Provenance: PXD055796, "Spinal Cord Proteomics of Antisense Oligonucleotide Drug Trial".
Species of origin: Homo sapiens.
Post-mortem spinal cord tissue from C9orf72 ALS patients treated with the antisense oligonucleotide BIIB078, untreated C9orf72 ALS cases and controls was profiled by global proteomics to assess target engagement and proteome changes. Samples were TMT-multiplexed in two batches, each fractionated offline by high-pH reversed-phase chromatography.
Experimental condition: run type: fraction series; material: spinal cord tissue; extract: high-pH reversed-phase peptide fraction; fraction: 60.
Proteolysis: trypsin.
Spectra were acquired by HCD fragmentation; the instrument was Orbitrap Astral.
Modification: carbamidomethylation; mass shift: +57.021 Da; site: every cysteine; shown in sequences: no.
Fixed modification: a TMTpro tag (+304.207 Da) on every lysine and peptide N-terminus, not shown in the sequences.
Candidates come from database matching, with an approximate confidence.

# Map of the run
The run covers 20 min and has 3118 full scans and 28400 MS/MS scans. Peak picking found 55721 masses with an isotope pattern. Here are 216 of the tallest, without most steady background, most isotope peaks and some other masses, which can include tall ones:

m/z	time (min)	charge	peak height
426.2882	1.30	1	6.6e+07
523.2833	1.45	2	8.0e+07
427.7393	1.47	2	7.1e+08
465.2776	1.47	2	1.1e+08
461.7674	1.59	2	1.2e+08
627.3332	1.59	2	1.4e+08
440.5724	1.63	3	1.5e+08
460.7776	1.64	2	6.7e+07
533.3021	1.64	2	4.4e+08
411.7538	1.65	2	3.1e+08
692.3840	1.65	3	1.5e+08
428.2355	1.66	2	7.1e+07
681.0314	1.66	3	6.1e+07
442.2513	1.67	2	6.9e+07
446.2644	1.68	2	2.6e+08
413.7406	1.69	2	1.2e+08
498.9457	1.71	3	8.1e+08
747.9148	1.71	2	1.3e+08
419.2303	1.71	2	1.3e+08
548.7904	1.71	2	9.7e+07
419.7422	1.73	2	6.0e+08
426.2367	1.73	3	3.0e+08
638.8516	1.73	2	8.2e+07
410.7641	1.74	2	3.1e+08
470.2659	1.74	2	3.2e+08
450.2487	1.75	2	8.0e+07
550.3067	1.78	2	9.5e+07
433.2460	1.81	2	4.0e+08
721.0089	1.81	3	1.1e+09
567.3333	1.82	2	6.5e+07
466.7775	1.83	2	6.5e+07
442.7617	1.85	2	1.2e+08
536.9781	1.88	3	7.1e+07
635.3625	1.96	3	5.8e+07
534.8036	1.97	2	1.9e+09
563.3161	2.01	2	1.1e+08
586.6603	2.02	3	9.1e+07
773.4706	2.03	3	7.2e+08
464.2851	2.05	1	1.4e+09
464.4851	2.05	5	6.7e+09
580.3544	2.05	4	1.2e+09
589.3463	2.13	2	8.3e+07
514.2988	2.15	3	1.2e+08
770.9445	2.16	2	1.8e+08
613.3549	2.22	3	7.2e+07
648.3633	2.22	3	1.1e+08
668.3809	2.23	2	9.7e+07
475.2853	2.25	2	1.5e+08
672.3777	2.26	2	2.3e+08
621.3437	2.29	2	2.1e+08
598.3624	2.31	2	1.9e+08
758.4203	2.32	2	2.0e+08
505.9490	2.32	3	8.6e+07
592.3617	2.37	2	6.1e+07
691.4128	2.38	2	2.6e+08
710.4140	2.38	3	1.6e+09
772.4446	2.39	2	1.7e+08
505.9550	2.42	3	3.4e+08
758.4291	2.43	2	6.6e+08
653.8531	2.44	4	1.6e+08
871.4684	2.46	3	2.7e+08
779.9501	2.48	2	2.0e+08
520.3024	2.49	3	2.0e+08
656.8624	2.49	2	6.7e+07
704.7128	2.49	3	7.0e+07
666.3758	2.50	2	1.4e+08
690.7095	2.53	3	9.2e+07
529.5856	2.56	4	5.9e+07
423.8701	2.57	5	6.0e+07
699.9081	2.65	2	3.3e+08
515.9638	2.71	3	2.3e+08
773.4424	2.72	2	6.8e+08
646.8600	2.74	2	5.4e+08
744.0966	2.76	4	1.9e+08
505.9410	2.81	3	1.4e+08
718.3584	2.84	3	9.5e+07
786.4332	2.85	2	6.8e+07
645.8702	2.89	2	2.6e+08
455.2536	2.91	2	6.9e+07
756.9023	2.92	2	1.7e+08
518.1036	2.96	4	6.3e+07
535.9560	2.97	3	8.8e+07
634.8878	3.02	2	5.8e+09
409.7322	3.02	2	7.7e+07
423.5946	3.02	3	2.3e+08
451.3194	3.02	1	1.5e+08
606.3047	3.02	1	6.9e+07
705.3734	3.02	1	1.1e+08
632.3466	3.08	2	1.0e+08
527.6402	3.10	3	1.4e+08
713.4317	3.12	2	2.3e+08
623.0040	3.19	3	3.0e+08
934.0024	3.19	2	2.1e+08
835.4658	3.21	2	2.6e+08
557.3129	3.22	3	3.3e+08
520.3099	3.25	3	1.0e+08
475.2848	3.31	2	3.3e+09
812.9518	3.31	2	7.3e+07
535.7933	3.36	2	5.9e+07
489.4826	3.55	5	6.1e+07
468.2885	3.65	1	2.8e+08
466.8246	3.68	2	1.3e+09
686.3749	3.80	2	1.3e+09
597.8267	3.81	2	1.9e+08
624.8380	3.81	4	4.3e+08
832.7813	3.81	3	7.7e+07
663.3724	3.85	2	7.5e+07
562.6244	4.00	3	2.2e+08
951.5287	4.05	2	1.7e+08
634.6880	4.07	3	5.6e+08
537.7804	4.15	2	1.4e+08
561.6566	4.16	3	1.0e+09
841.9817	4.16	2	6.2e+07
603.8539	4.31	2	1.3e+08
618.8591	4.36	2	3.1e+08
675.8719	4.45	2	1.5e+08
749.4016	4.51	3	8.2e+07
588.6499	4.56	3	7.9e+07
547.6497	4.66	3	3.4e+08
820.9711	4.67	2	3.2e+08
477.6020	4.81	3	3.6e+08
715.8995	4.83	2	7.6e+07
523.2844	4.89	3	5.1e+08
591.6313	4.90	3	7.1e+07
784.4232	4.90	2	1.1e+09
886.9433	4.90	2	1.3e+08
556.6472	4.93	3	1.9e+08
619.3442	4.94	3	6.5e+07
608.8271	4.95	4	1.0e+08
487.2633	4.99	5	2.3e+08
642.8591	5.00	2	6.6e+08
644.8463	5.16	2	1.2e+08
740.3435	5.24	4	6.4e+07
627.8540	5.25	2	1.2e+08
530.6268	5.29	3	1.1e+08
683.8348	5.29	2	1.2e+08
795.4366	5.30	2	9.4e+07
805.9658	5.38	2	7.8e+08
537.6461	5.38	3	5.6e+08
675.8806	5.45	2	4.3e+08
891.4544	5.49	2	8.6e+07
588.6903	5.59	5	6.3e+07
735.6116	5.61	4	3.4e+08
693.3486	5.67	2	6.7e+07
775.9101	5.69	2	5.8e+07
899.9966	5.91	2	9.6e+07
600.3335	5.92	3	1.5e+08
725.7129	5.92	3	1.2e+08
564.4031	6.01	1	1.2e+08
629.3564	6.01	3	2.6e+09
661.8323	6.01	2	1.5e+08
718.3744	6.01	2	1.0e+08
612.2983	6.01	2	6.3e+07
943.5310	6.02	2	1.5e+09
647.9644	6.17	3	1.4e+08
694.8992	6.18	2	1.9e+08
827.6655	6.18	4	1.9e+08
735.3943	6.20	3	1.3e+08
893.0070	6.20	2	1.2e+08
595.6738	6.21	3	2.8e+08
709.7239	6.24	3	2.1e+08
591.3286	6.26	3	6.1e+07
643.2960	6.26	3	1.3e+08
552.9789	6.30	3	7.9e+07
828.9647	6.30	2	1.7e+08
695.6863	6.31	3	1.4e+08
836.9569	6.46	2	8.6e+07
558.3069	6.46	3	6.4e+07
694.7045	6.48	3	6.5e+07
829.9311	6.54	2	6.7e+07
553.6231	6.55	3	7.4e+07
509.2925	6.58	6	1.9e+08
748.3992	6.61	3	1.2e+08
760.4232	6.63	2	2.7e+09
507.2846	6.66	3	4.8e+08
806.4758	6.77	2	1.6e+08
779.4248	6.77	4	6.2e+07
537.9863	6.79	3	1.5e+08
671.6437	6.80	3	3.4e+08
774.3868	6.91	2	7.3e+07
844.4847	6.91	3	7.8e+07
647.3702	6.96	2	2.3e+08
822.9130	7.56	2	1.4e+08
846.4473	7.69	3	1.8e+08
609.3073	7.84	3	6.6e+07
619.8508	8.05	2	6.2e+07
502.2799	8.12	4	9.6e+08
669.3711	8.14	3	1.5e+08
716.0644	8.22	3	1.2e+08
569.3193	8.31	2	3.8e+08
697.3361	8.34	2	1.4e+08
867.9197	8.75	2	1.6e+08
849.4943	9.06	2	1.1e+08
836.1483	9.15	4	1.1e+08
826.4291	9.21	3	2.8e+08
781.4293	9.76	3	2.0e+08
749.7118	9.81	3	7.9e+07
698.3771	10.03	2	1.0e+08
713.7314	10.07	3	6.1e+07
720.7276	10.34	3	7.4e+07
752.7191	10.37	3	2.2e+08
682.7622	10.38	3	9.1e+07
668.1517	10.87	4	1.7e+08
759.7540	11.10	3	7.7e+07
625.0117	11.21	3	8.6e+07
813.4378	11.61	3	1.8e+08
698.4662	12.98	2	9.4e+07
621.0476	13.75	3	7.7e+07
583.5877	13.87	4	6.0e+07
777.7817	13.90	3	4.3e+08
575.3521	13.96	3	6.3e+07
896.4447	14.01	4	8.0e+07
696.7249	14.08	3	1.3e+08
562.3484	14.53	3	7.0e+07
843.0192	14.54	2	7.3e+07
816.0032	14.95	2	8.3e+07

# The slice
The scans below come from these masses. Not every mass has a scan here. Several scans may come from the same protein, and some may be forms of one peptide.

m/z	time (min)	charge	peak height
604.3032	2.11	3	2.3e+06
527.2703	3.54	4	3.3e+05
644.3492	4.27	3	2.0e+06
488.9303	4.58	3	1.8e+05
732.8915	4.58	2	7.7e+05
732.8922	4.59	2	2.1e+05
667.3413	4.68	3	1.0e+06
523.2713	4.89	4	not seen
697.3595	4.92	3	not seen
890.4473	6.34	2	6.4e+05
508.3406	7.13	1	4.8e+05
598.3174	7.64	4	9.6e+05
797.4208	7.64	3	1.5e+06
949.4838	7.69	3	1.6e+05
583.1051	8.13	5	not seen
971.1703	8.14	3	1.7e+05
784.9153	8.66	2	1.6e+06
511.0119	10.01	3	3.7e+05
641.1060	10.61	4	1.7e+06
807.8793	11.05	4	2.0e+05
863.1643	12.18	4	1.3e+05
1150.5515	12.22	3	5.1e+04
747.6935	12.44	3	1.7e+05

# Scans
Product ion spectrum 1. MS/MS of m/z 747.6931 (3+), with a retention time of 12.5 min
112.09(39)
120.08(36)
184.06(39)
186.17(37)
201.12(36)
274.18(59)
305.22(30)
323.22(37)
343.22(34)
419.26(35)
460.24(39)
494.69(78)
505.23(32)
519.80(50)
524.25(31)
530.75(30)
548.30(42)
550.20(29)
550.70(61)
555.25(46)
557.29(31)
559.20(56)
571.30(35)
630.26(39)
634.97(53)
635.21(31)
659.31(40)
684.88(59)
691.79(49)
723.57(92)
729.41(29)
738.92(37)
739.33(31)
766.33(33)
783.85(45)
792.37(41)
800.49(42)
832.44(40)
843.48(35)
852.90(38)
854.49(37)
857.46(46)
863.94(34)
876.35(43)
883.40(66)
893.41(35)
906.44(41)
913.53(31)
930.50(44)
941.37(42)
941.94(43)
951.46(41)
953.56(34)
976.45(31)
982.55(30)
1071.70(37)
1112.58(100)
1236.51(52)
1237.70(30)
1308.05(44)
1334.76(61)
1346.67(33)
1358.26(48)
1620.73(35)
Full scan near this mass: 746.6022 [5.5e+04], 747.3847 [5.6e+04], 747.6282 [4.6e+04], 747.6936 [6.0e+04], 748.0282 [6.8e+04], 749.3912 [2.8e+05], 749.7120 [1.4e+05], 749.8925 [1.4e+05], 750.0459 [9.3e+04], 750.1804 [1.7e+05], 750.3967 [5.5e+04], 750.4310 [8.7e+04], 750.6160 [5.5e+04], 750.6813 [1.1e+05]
Putative peptide: no confident match

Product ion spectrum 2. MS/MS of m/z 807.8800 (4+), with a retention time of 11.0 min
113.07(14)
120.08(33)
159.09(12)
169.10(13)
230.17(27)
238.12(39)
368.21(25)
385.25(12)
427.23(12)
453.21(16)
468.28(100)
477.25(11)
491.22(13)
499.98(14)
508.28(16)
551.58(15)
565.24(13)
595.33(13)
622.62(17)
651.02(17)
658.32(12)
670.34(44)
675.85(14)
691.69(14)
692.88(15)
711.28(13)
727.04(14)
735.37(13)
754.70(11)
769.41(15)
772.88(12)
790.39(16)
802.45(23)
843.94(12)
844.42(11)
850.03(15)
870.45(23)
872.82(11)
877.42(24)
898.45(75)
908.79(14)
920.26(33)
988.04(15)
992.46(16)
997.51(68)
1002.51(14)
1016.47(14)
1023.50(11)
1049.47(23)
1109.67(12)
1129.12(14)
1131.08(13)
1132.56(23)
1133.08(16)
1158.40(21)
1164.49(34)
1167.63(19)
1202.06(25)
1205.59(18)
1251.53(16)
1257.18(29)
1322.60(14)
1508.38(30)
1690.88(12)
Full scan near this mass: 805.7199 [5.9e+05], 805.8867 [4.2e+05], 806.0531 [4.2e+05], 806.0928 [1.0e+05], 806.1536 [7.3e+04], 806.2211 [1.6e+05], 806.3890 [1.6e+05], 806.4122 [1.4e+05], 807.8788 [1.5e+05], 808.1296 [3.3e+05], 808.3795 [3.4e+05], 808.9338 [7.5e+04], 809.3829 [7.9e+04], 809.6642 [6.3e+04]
Putative peptide: YSDVEVPASVTGYSFASDGDSGTCSPLR
Match confidence: fairly confident
Protein: Alpha-adducin (ADD1, P35611)
Identified fragments: 120.08: Imm-F, 385.25: y3+, 468.28: b1+, 670.34: b3+, 769.41: b4+, 790.39: y7+, 870.45: a5+, 877.42: y8+, 898.45: b5+, 992.46: y9+, 997.51: b6+, 1049.47: y10+, 1164.49: y11+, 1251.53: y12+

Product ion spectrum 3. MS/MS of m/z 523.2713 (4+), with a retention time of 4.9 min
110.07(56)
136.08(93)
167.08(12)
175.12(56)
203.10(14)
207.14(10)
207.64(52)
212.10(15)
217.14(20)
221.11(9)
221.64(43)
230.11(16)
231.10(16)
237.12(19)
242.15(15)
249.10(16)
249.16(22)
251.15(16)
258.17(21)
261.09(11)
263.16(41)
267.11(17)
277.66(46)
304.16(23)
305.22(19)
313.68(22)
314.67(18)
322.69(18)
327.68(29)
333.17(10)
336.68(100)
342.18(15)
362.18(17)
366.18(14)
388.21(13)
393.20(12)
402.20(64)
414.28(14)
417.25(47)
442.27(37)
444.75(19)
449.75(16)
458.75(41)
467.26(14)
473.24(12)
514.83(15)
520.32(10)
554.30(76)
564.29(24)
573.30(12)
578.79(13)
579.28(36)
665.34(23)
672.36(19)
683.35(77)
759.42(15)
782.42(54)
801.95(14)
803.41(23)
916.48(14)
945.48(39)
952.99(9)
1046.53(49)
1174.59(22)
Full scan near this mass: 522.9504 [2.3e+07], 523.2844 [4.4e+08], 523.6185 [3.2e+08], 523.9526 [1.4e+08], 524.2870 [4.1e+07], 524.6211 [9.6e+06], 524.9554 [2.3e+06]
Putative peptide: HTEMIQTYVEHIER
Match confidence: confident
Protein: C-Jun-amino-terminal kinase-interacting protein 3 (MAPK8IP3, Q9UPT6)
Identified fragments: 110.07: Imm-H, 136.08: Imm-Y, 175.12: y1+, 203.10: int(TE-CO), 212.10: int(QT-H2O), 221.64: b1++, 230.11: int(QT), 231.10: int(TE), 242.15: int(IQ), 249.10: int(EH-H2O), 251.15: int(HI), 261.09: int(EM), 263.16: b2-H2O++, 267.11: int(EH), 277.66: y4++, 304.16: y2+, 305.22: whole tag, 327.68: b3-H2O++, 333.17: y5-H2O++, 336.68: b3++, 342.18: y5++, 366.18: int(VEH), 393.20: b4-H2O++, 402.20: b4++, 414.28: a1+, 417.25: y3+, 442.27: b1+, 449.75: b5-H2O++, 458.75: b5++, 473.24: y7++, 554.30: y4+, 564.29: b7-H2O++, 573.30: b7++, 578.79: y9-H2O++, 579.28: y9-NH3++, 665.34: y5-H2O+, 672.36: b3+, 683.35: y5+, 782.42: y6+, 803.41: b4+, 916.48: b5+, 945.48: y7+, 1046.53: y8+, 1174.59: y9+

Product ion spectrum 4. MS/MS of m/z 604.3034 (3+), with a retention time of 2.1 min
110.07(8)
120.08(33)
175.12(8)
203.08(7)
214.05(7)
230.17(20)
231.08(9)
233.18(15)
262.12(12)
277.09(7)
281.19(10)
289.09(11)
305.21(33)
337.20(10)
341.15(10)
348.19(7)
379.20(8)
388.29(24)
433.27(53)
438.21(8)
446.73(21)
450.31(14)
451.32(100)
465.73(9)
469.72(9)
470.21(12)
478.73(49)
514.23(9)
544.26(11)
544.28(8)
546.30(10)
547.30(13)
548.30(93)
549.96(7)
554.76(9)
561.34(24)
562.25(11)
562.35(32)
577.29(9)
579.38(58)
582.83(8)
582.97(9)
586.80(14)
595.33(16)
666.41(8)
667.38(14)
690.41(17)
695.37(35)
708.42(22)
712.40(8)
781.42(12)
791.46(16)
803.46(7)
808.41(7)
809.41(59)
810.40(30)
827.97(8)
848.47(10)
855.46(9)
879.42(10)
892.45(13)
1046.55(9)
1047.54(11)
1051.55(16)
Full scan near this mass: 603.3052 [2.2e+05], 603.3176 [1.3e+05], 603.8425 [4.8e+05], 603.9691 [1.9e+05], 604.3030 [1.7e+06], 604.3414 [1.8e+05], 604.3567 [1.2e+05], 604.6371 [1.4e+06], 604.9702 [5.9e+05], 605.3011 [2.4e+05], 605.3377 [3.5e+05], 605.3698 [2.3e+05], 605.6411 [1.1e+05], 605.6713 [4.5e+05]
Putative peptide: QDFNM(+15.99)M(+15.99)EQK
Match confidence: confident
Protein: Alpha-adducin (ADD1, P35611)
Identified fragments: 120.08: Imm-F, 262.12: int(FN), 277.09: int(M(+15.99)E), 305.21: whole tag, 433.27: b1+, 451.32: y1+, 548.30: b2+, 562.35: y2-NH3+, 579.38: y2+, 582.97: precursor-CH4SO+++, 667.38: a3+, 690.41: y3-H2O+, 695.37: b3+, 708.42: y3+, 781.42: a4+, 791.46: y4-CH4SO+, 809.41: b4+, 855.46: y4+, 892.45: b5-CH4SO+

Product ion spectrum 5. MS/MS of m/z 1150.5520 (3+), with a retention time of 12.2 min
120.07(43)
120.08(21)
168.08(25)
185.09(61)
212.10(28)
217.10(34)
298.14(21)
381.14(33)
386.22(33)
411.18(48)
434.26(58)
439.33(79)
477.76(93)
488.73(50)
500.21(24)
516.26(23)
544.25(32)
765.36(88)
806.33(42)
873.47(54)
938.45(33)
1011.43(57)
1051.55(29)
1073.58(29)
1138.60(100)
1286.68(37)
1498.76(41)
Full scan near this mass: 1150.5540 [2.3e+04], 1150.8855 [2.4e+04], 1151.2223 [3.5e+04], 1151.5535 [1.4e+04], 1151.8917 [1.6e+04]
Putative peptide: EDPNLISVNNFEDCSLCPSVPIEHGFR
Match confidence: fairly confident
Protein: Protein TASOR (TASOR, Q9UK61)
Identified fragments: 120.08: Imm-F, 434.26: b1+, 477.76: y8++, 516.26: y4+, 873.47: b5+, 1073.58: b7+, 1138.60: y10+, 1286.68: b9+, 1498.76: y13+

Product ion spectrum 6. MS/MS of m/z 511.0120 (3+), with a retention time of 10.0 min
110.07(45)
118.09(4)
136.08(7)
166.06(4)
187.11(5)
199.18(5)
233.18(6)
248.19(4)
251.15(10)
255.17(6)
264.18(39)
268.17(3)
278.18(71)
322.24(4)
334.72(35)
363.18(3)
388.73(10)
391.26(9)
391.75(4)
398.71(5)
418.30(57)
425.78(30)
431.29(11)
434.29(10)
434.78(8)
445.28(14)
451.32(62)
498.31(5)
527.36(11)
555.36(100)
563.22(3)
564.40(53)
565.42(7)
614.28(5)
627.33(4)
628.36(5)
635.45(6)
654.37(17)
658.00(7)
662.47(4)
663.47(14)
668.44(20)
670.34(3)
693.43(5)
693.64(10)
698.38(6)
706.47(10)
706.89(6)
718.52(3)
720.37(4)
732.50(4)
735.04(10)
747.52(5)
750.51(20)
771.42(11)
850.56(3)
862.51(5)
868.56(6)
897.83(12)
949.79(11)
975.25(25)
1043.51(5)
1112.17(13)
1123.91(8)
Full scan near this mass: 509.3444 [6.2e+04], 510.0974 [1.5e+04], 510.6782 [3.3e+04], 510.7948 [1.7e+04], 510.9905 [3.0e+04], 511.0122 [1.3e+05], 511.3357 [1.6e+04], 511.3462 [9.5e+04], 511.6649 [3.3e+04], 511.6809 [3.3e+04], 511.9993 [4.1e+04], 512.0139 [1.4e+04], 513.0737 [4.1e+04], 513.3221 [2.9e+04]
Putative peptide: LHLLSVLK
Match confidence: confident
Protein: Symplekin (SYMPK, Q92797)
Identified fragments: 110.07: Imm-H, 187.11: int(SV), 251.15: int(HL), 278.18: b2++, 334.72: b3++, 391.26: b4++, 418.30: b1+, 425.78: b5-H2O++, 434.29: y1-NH3+, 434.78: b5++, 451.32: y1+, 527.36: a2+, 555.36: b2+, 564.40: y2+, 663.47: y3+, 668.44: b3+, 732.50: y4-H2O+, 750.51: y4+, 868.56: b5+

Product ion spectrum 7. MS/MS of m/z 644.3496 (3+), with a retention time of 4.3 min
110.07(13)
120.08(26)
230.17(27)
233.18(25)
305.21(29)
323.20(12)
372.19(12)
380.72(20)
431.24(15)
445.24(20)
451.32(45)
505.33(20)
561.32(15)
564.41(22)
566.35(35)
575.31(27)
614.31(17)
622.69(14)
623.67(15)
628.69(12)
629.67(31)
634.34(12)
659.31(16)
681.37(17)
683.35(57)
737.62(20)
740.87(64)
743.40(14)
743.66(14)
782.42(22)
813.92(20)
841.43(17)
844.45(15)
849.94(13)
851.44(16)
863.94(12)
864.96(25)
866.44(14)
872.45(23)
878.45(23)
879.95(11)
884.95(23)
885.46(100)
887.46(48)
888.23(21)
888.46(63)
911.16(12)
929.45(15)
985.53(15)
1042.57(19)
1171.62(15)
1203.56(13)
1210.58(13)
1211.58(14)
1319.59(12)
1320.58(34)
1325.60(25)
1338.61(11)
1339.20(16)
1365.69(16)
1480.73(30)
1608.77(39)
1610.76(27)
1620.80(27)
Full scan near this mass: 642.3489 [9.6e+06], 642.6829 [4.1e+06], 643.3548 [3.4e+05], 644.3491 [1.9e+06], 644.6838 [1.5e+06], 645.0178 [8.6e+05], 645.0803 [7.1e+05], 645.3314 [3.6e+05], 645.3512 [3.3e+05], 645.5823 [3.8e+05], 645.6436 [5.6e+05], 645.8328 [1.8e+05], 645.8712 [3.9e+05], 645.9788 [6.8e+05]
Putative peptide: PSRDELFTDDK
Match confidence: confident
Protein: Carnitine O-palmitoyltransferase 2, mitochondrial (CPT2, P23786)
Identified fragments: 120.08: Imm-F, 305.21: whole tag, 323.20: b3++, 380.72: b4++, 445.24: b5++, 451.32: y1+, 566.35: y2+, 575.31: b7++, 681.37: y3+, 683.35: b9++, 740.87: b10++, 743.40: b4-NH3+, 782.42: y4+, 872.45: b5-NH3+, 985.53: b6-NH3+, 1042.57: y6+, 1171.62: y7+, 1365.69: b9+, 1480.73: b10+

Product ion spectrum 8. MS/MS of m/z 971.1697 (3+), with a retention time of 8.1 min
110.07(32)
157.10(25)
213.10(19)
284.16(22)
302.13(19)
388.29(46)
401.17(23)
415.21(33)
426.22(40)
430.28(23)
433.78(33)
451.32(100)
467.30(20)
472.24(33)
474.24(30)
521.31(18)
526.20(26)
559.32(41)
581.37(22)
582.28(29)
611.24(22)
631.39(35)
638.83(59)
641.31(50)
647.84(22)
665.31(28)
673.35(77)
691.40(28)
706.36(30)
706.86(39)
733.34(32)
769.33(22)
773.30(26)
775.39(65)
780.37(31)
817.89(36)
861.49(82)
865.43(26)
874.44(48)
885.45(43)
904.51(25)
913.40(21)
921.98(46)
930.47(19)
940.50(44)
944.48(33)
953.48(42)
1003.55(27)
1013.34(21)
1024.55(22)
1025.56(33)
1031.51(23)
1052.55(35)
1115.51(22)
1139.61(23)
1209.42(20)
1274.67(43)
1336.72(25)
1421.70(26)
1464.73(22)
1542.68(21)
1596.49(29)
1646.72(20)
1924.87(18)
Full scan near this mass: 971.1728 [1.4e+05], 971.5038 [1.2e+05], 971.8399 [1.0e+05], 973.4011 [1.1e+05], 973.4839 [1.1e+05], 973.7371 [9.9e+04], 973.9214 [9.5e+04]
Putative peptide: SLGEVAYHDYHGILVDEEEK
Match confidence: leaning
Protein: Alpha-adducin (ADD1, P35611), if the peptide is right
Identified fragments: 110.07: Imm-H, 451.32: y1+, 638.83: b9++, 691.40: b4+, 861.49: b6+, 930.47: b14++, 944.48: y13++, 953.48: y5+, 1024.55: b7+, 1052.55: y6+, 1421.70: b10-H2O+

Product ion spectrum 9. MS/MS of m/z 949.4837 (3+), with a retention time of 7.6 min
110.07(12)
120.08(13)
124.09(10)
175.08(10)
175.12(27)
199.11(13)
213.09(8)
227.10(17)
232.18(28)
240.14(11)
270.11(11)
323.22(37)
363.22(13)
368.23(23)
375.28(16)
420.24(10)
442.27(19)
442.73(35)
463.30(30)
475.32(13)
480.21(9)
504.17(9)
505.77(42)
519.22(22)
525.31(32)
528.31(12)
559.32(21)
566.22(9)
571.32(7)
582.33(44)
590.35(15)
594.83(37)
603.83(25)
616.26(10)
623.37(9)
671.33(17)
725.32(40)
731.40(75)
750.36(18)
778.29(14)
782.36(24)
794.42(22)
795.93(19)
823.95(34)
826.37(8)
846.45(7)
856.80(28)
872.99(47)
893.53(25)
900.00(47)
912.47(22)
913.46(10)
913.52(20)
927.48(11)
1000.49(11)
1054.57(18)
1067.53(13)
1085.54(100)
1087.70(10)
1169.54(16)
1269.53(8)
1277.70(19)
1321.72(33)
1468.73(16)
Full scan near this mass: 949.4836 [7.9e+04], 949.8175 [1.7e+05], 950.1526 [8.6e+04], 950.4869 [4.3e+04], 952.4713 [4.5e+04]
Putative peptide: VADREPSFLAAQGN(+0.98)GYAPDGPPGVR
Match confidence: leaning
Protein: Rho GTPase-activating protein 39 (ARHGAP39, Q9C0H5), if the peptide is right
Identified fragments: 120.08: Imm-F, 175.12: y1+, 270.11: int(PDG), 475.32: b2+, 525.31: y5+, 582.33: y6+, 590.35: b3+, 603.83: b8++, 731.40: b11++, 794.42: y8+, 823.95: b13++, 1067.53: y11-H2O+, 1085.54: y11+

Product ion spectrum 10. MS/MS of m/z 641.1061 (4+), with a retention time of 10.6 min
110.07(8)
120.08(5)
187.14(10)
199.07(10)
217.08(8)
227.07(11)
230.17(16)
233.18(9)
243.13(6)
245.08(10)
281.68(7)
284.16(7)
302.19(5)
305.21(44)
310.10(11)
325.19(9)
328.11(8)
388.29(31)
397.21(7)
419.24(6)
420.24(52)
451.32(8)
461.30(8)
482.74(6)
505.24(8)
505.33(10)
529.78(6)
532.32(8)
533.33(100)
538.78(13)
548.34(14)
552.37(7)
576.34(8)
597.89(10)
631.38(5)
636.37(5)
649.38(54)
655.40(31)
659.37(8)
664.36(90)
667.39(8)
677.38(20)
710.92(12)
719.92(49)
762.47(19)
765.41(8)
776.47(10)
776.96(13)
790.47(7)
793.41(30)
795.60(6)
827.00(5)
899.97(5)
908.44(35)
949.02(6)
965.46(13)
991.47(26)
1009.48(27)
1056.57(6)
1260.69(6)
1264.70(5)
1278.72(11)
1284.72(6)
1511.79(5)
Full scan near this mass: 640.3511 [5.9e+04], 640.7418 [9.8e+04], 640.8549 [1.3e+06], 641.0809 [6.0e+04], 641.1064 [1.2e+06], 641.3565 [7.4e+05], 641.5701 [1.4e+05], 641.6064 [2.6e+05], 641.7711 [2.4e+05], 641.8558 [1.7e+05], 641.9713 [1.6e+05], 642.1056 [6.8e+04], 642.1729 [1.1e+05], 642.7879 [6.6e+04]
Putative peptide: DLMLEESDKTHTTK at M+1
Match confidence: fairly confident
Protein: DnaJ homolog subfamily C member 12 (DNAJC12, Q9UKB3)
Identified fragments: 110.07: Imm-H, 305.21: whole tag, 420.24: b1+, 451.32: y1+, 505.33: a2+, 533.33: b2+, 552.37: y2+, 636.37: a3+, 649.38: int(DKT), 664.36: b3+, 710.92: y7-H2O++, 719.92: y7++, 790.47: y4+, 949.02: y11++

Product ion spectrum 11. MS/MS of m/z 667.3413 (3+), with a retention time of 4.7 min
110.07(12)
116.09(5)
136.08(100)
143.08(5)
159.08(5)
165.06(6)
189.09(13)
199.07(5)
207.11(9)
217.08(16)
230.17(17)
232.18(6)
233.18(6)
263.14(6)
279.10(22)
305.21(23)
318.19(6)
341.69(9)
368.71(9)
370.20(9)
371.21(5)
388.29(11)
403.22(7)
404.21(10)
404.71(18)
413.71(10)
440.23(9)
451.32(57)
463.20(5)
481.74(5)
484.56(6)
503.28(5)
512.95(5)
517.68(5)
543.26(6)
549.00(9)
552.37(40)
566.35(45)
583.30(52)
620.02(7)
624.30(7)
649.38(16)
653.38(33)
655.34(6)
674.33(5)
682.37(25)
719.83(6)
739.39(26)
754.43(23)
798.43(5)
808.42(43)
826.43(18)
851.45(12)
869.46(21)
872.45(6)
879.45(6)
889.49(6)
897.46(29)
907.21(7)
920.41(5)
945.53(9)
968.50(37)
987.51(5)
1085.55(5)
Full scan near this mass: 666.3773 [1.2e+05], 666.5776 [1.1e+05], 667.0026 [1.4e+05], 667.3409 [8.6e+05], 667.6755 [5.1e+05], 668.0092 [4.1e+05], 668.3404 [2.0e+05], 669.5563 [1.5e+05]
Putative peptide: YDVGSAAYDTSDK
Match confidence: confident
Protein: Synaptojanin-2 (SYNJ2, O15056)
Identified fragments: 136.08: Imm-Y, 143.08: int(AA), 159.08: int(SA), 189.09: int(TS), 199.07: int(DT-H2O), 217.08: int(DT), 279.10: int(YD), 305.21: whole tag, 318.19: y3-H2O++, 368.71: y4-H2O++, 451.32: y1+, 566.35: y2+, 583.30: b2+, 653.38: y3+, 682.37: b3+, 739.39: b4+, 754.43: y4+, 798.43: a5+, 808.42: b5-H2O+, 826.43: b5+, 851.45: y5-H2O+, 869.46: y5+, 879.45: b6-H2O+, 897.46: b6+, 968.50: b7+, 1085.55: y7-H2O+

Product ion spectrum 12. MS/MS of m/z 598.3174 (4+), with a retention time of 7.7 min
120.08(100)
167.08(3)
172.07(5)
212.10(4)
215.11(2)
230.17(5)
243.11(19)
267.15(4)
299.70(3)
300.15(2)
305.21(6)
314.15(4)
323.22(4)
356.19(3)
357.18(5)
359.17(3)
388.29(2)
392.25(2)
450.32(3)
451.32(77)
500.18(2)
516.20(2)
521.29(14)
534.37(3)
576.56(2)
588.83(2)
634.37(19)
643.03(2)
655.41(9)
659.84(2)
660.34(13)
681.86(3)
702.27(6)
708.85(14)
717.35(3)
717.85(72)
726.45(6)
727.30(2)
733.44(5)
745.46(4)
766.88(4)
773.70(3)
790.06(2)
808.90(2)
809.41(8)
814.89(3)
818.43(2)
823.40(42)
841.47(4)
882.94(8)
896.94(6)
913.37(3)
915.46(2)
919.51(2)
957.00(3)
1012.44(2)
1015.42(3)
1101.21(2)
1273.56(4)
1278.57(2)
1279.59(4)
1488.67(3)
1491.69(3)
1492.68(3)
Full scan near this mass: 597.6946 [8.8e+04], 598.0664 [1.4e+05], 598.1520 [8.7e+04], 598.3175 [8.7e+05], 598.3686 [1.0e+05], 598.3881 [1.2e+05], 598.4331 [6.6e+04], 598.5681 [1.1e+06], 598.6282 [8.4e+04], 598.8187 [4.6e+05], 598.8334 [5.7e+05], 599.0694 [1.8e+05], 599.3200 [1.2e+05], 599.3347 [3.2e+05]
Putative peptide: SELVADREDDPNFFK
Match confidence: confident
Protein: Glutamate dehydrogenase 2, mitochondrial (GLUD2, P49448)
Identified fragments: 120.08: Imm-F, 212.10: int(PN), 299.70: y2++, 305.21: whole tag, 359.17: int(PNF), 392.25: b1+, 451.32: y1+, 516.20: int(DRED), 521.29: b2+, 634.37: b3+, 660.34: b9++, 708.85: b10-H2O++, 717.85: b10++, 733.44: b4+, 745.46: y3+, 814.89: b12-NH3++, 823.40: b12++, 896.94: b13++, 919.51: b6+

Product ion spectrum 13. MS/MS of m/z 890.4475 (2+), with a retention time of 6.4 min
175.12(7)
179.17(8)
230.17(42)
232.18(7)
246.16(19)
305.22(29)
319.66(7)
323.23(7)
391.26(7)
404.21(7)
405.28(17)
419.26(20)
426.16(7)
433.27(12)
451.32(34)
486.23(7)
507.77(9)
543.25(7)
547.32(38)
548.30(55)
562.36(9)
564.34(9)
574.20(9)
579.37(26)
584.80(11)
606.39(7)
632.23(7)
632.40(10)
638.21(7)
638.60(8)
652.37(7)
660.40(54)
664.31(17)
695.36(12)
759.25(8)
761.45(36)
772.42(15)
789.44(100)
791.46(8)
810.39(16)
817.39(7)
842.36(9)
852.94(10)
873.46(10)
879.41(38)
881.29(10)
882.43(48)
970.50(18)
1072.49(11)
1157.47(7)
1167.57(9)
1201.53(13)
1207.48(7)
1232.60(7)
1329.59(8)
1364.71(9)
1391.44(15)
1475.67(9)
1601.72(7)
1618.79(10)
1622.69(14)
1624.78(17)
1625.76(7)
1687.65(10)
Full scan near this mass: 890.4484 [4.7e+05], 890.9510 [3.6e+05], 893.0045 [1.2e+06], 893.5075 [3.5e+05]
Against scan 4, the neutral mass is about 31.01 Da lighter. The peaks in common include that scan's b1+, b2+, b3+, y1+ and y2+.
Putative peptide: QDFN(+0.98)MMEQK
Match confidence: confident
Protein: Alpha-adducin (ADD1, P35611)
Identified fragments: 305.22: whole tag, 405.28: a1+, 433.27: b1+, 451.32: y1+, 548.30: b2+, 562.36: y2-NH3+, 579.37: y2+, 695.36: b3+, 810.39: b4+, 970.50: y5+, 1072.49: b6+, 1201.53: b7+, 1232.60: y7+, 1329.59: b8+

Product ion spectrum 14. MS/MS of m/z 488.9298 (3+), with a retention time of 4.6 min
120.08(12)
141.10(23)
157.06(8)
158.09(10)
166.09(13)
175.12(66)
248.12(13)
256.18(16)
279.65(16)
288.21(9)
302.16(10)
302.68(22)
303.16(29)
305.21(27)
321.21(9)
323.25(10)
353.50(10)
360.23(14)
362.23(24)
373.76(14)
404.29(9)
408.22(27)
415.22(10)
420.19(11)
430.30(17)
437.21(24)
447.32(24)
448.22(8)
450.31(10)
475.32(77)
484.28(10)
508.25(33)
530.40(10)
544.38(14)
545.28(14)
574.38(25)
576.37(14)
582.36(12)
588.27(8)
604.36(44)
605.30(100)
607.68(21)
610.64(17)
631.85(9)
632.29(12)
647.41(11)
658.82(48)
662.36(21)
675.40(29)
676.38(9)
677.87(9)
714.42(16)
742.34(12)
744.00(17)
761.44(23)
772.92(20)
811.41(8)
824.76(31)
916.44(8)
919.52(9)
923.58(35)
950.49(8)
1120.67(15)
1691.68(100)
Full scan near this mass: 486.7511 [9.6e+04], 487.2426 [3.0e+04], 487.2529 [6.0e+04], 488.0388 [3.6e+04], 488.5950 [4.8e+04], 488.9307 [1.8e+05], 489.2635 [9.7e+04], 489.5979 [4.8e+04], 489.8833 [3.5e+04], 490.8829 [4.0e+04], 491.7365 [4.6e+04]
Putative peptide: GLEANAPAFDR
Match confidence: confident
Protein: Synaptojanin-2 (SYNJ2, O15056)
Identified fragments: 120.08: Imm-F, 158.09: y1-NH3+, 175.12: y1+, 303.16: y5++, 305.21: whole tag, 362.23: b1+, 420.19: y3-NH3+, 437.21: y3+, 447.32: a2+, 475.32: b2+, 508.25: y4+, 576.37: a3+, 588.27: y5-NH3+, 604.36: b3+, 605.30: y5+, 675.40: b4+

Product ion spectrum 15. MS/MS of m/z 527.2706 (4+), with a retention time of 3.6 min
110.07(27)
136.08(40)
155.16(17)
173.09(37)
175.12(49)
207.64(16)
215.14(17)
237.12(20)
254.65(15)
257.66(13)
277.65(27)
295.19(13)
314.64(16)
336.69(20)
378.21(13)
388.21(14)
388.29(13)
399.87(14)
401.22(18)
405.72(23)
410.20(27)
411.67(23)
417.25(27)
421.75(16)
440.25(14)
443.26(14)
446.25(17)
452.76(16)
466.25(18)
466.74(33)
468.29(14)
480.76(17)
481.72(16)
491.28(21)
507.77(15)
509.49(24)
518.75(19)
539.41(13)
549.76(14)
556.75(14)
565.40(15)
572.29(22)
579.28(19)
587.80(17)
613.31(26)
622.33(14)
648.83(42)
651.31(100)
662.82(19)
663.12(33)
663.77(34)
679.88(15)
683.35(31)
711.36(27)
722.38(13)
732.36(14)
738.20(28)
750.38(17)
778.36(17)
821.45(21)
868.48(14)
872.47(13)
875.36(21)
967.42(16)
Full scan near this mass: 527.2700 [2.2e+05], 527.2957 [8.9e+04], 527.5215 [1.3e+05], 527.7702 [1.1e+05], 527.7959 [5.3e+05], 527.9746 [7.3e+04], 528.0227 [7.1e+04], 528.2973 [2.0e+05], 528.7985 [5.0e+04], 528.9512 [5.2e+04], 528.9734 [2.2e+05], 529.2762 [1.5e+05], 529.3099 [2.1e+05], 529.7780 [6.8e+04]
Relative to scan 3, the neutral mass is about 16.00 Da heavier. The peaks in common include scan 3's b3++, y1+, y3+, y4++ and y5+. Shifted by that mass, divided by the ion's charge: scan 3's b4++ to 410.20, b5++ to 466.74.
Putative peptide: HTEM(+15.99)IQTYVEHIER
Match confidence: confident
Protein: C-Jun-amino-terminal kinase-interacting protein 3 (MAPK8IP3, Q9UPT6)
Identified fragments: 110.07: Imm-H, 136.08: Imm-Y, 175.12: y1+, 277.65: y4++, 336.69: b3++, 410.20: b4++, 417.25: y3+, 466.74: b5++, 572.29: b7-H2O++, 579.28: y9-NH3++, 587.80: y9++, 662.82: b8++, 683.35: y5+, 868.48: b5-CH4SO+

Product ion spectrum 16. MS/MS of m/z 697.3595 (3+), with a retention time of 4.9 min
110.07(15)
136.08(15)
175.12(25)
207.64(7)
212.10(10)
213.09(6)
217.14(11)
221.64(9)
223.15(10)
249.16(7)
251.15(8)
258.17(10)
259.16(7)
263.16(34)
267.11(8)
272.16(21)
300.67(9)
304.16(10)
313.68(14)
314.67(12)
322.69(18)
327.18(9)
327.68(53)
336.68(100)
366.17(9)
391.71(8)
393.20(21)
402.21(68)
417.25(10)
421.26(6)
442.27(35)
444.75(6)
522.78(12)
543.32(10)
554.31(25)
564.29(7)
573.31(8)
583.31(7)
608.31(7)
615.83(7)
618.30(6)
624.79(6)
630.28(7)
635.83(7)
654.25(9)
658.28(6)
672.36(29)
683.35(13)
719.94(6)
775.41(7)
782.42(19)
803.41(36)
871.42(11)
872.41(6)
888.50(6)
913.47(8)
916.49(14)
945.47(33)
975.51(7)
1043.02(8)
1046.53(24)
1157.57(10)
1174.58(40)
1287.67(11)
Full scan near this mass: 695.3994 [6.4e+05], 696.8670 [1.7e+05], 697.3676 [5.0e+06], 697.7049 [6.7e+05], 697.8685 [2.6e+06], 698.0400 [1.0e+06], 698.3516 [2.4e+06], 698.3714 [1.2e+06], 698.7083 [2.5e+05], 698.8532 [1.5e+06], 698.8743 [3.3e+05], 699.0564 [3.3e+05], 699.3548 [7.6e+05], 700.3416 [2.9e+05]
The same neutral mass as scan 3, at another charge and at about the same time. Shared peaks include that scan's y2+, y3+, y4+, y5+, y6+, y7+, y8+ and y9+.
Putative peptide: HTEMIQTYVEHIER
Match confidence: confident
Protein: C-Jun-amino-terminal kinase-interacting protein 3 (MAPK8IP3, Q9UPT6)
Identified fragments: 110.07: Imm-H, 136.08: Imm-Y, 175.12: y1+, 221.64: b1++, 223.15: int(HI-CO), 251.15: int(HI), 263.16: b2-H2O++, 267.11: int(EH), 272.16: b2++, 304.16: y2+, 327.68: b3-H2O++, 336.68: b3++, 366.17: int(VEH), 391.71: y6++, 393.20: b4-H2O++, 402.21: b4++, 417.25: y3+, 442.27: b1+, 522.78: b6++, 543.32: b2+, 554.31: y4+, 564.29: b7-H2O++, 573.31: b7++, 635.83: y10-NH3++, 672.36: b3+, 683.35: y5+, 775.41: a4+, 782.42: y6+, 803.41: b4+, 888.50: a5+, 916.49: b5+, 945.47: y7+, 1046.53: y8+, 1157.57: y9-NH3+, 1174.58: y9+, 1287.67: y10+

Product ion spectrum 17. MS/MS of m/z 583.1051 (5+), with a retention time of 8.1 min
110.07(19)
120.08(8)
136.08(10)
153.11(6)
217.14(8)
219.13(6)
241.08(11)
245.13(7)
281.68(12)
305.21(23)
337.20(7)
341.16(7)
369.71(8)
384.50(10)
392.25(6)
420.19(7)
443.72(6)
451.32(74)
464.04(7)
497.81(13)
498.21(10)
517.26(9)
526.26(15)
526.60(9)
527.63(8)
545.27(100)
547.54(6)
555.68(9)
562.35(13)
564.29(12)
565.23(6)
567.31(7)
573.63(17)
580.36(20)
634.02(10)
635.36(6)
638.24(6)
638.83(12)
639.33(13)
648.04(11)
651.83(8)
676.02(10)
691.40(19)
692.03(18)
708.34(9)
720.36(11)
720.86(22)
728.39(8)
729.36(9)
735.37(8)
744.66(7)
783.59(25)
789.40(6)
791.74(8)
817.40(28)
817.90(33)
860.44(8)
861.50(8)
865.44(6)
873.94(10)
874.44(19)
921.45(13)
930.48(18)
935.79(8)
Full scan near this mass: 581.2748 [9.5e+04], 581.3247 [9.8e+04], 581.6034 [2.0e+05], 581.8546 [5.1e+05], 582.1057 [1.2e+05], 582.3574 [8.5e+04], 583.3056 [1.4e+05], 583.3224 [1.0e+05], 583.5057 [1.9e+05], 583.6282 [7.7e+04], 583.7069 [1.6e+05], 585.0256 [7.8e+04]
Putative peptide: SLGEVAYHDYHGILVDEEEK
Match confidence: confident
Protein: Alpha-adducin (ADD1, P35611)
Identified fragments: 110.07: Imm-H, 136.08: Imm-Y, 281.68: y2-H2O++, 305.21: whole tag, 451.32: y1+, 526.26: b11+++, 545.27: b12+++, 562.35: b3+, 580.36: y2+, 638.83: b9++, 639.33: b9++ iso1, 691.40: b4+, 720.36: b10++, 728.39: y10-NH3++, 817.40: b12++, 817.90: b12++ iso1, 861.50: b6+, 873.94: b13++, 874.44: b13++ iso1, 930.48: b14++

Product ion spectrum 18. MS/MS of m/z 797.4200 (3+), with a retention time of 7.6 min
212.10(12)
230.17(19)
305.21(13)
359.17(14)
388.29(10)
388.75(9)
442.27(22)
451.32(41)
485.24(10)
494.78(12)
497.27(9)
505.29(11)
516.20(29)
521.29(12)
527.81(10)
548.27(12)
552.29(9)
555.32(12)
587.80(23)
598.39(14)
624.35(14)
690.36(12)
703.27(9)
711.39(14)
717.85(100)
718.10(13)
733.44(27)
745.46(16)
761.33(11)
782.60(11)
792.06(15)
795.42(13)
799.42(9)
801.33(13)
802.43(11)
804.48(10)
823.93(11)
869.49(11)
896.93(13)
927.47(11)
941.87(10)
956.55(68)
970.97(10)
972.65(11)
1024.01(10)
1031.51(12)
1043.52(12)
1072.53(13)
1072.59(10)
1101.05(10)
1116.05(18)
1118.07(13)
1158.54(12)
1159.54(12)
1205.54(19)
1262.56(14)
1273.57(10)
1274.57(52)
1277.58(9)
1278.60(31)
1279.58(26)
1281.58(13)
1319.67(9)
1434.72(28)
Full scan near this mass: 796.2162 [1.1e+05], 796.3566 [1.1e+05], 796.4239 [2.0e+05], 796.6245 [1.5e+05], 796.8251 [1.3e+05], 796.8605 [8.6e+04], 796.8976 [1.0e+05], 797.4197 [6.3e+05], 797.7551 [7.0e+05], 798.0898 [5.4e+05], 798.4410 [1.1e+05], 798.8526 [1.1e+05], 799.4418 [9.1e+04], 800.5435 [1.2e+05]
Same neutral mass as scan 12, in a different charge state and at about the same time. The peaks in common include that scan's b2+, b4+, b10++, b13++, y1+ and y3+.
Putative peptide: SELVADREDDPNFFK
Match confidence: confident
Protein: Glutamate dehydrogenase 2, mitochondrial (GLUD2, P49448)
Identified fragments: 305.21: whole tag, 359.17: int(PNF), 451.32: y1+, 516.20: int(DRED), 521.29: b2+, 598.39: y2+, 717.85: b10++, 733.44: b4+, 745.46: y3+, 804.48: b5+, 896.93: b13++, 956.55: y5+, 1319.67: b9+, 1434.72: b10+

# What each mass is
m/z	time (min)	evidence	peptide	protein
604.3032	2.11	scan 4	QDFNM(+15.99)M(+15.99)EQK	ADD1
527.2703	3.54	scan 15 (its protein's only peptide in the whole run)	HTEM(+15.99)IQTYVEHIER	MAPK8IP3 (rests on one peptide)
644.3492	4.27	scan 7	PSRDELFTDDK	CPT2
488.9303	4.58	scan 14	GLEANAPAFDR	SYNJ2
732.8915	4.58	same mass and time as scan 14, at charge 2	GLEANAPAFDR	SYNJ2
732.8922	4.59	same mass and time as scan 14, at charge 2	GLEANAPAFDR	SYNJ2
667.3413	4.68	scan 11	YDVGSAAYDTSDK	SYNJ2
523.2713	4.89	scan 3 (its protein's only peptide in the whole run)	HTEMIQTYVEHIER	MAPK8IP3 (rests on one peptide)
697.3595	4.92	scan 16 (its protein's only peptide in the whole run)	HTEMIQTYVEHIER	MAPK8IP3 (rests on one peptide)
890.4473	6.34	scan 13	QDFN(+0.98)MMEQK	ADD1
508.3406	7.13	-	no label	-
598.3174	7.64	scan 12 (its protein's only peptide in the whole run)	SELVADREDDPNFFK	GLUD2 (rests on one peptide)
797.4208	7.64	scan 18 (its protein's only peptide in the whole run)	SELVADREDDPNFFK	GLUD2 (rests on one peptide)
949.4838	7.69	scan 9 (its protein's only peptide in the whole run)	VADREPSFLAAQGN(+0.98)GYAPDGPPGVR (uncertain)	ARHGAP39, if the peptide is right (rests on one peptide)
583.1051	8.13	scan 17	SLGEVAYHDYHGILVDEEEK	ADD1
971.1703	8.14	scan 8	SLGEVAYHDYHGILVDEEEK (uncertain)	ADD1, if the peptide is right
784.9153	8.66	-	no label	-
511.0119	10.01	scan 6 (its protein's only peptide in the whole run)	LHLLSVLK	SYMPK (rests on one peptide)
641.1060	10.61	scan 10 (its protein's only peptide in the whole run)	DLMLEESDKTHTTK at M+1	DNAJC12 (rests on one peptide)
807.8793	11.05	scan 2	YSDVEVPASVTGYSFASDGDSGTCSPLR	ADD1
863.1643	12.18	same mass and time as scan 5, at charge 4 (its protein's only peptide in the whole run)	EDPNLISVNNFEDCSLCPSVPIEHGFR	TASOR (rests on one peptide)
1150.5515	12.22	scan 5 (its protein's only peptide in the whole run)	EDPNLISVNNFEDCSLCPSVPIEHGFR	TASOR (rests on one peptide)
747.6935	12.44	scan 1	no label	-

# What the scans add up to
- Scans 2, 4, 13 and 17: 3 peptides of Alpha-adducin (ADD1, P35611). These scans cover residues 47-55, 264-283 and 407-434 of its 737 residues. Scan 8 may belong here too.
- Scans 11 and 14: 2 peptides of Synaptojanin-2 (SYNJ2, O15056). These scans cover residues 276-286 and 782-794 of its 1496 residues.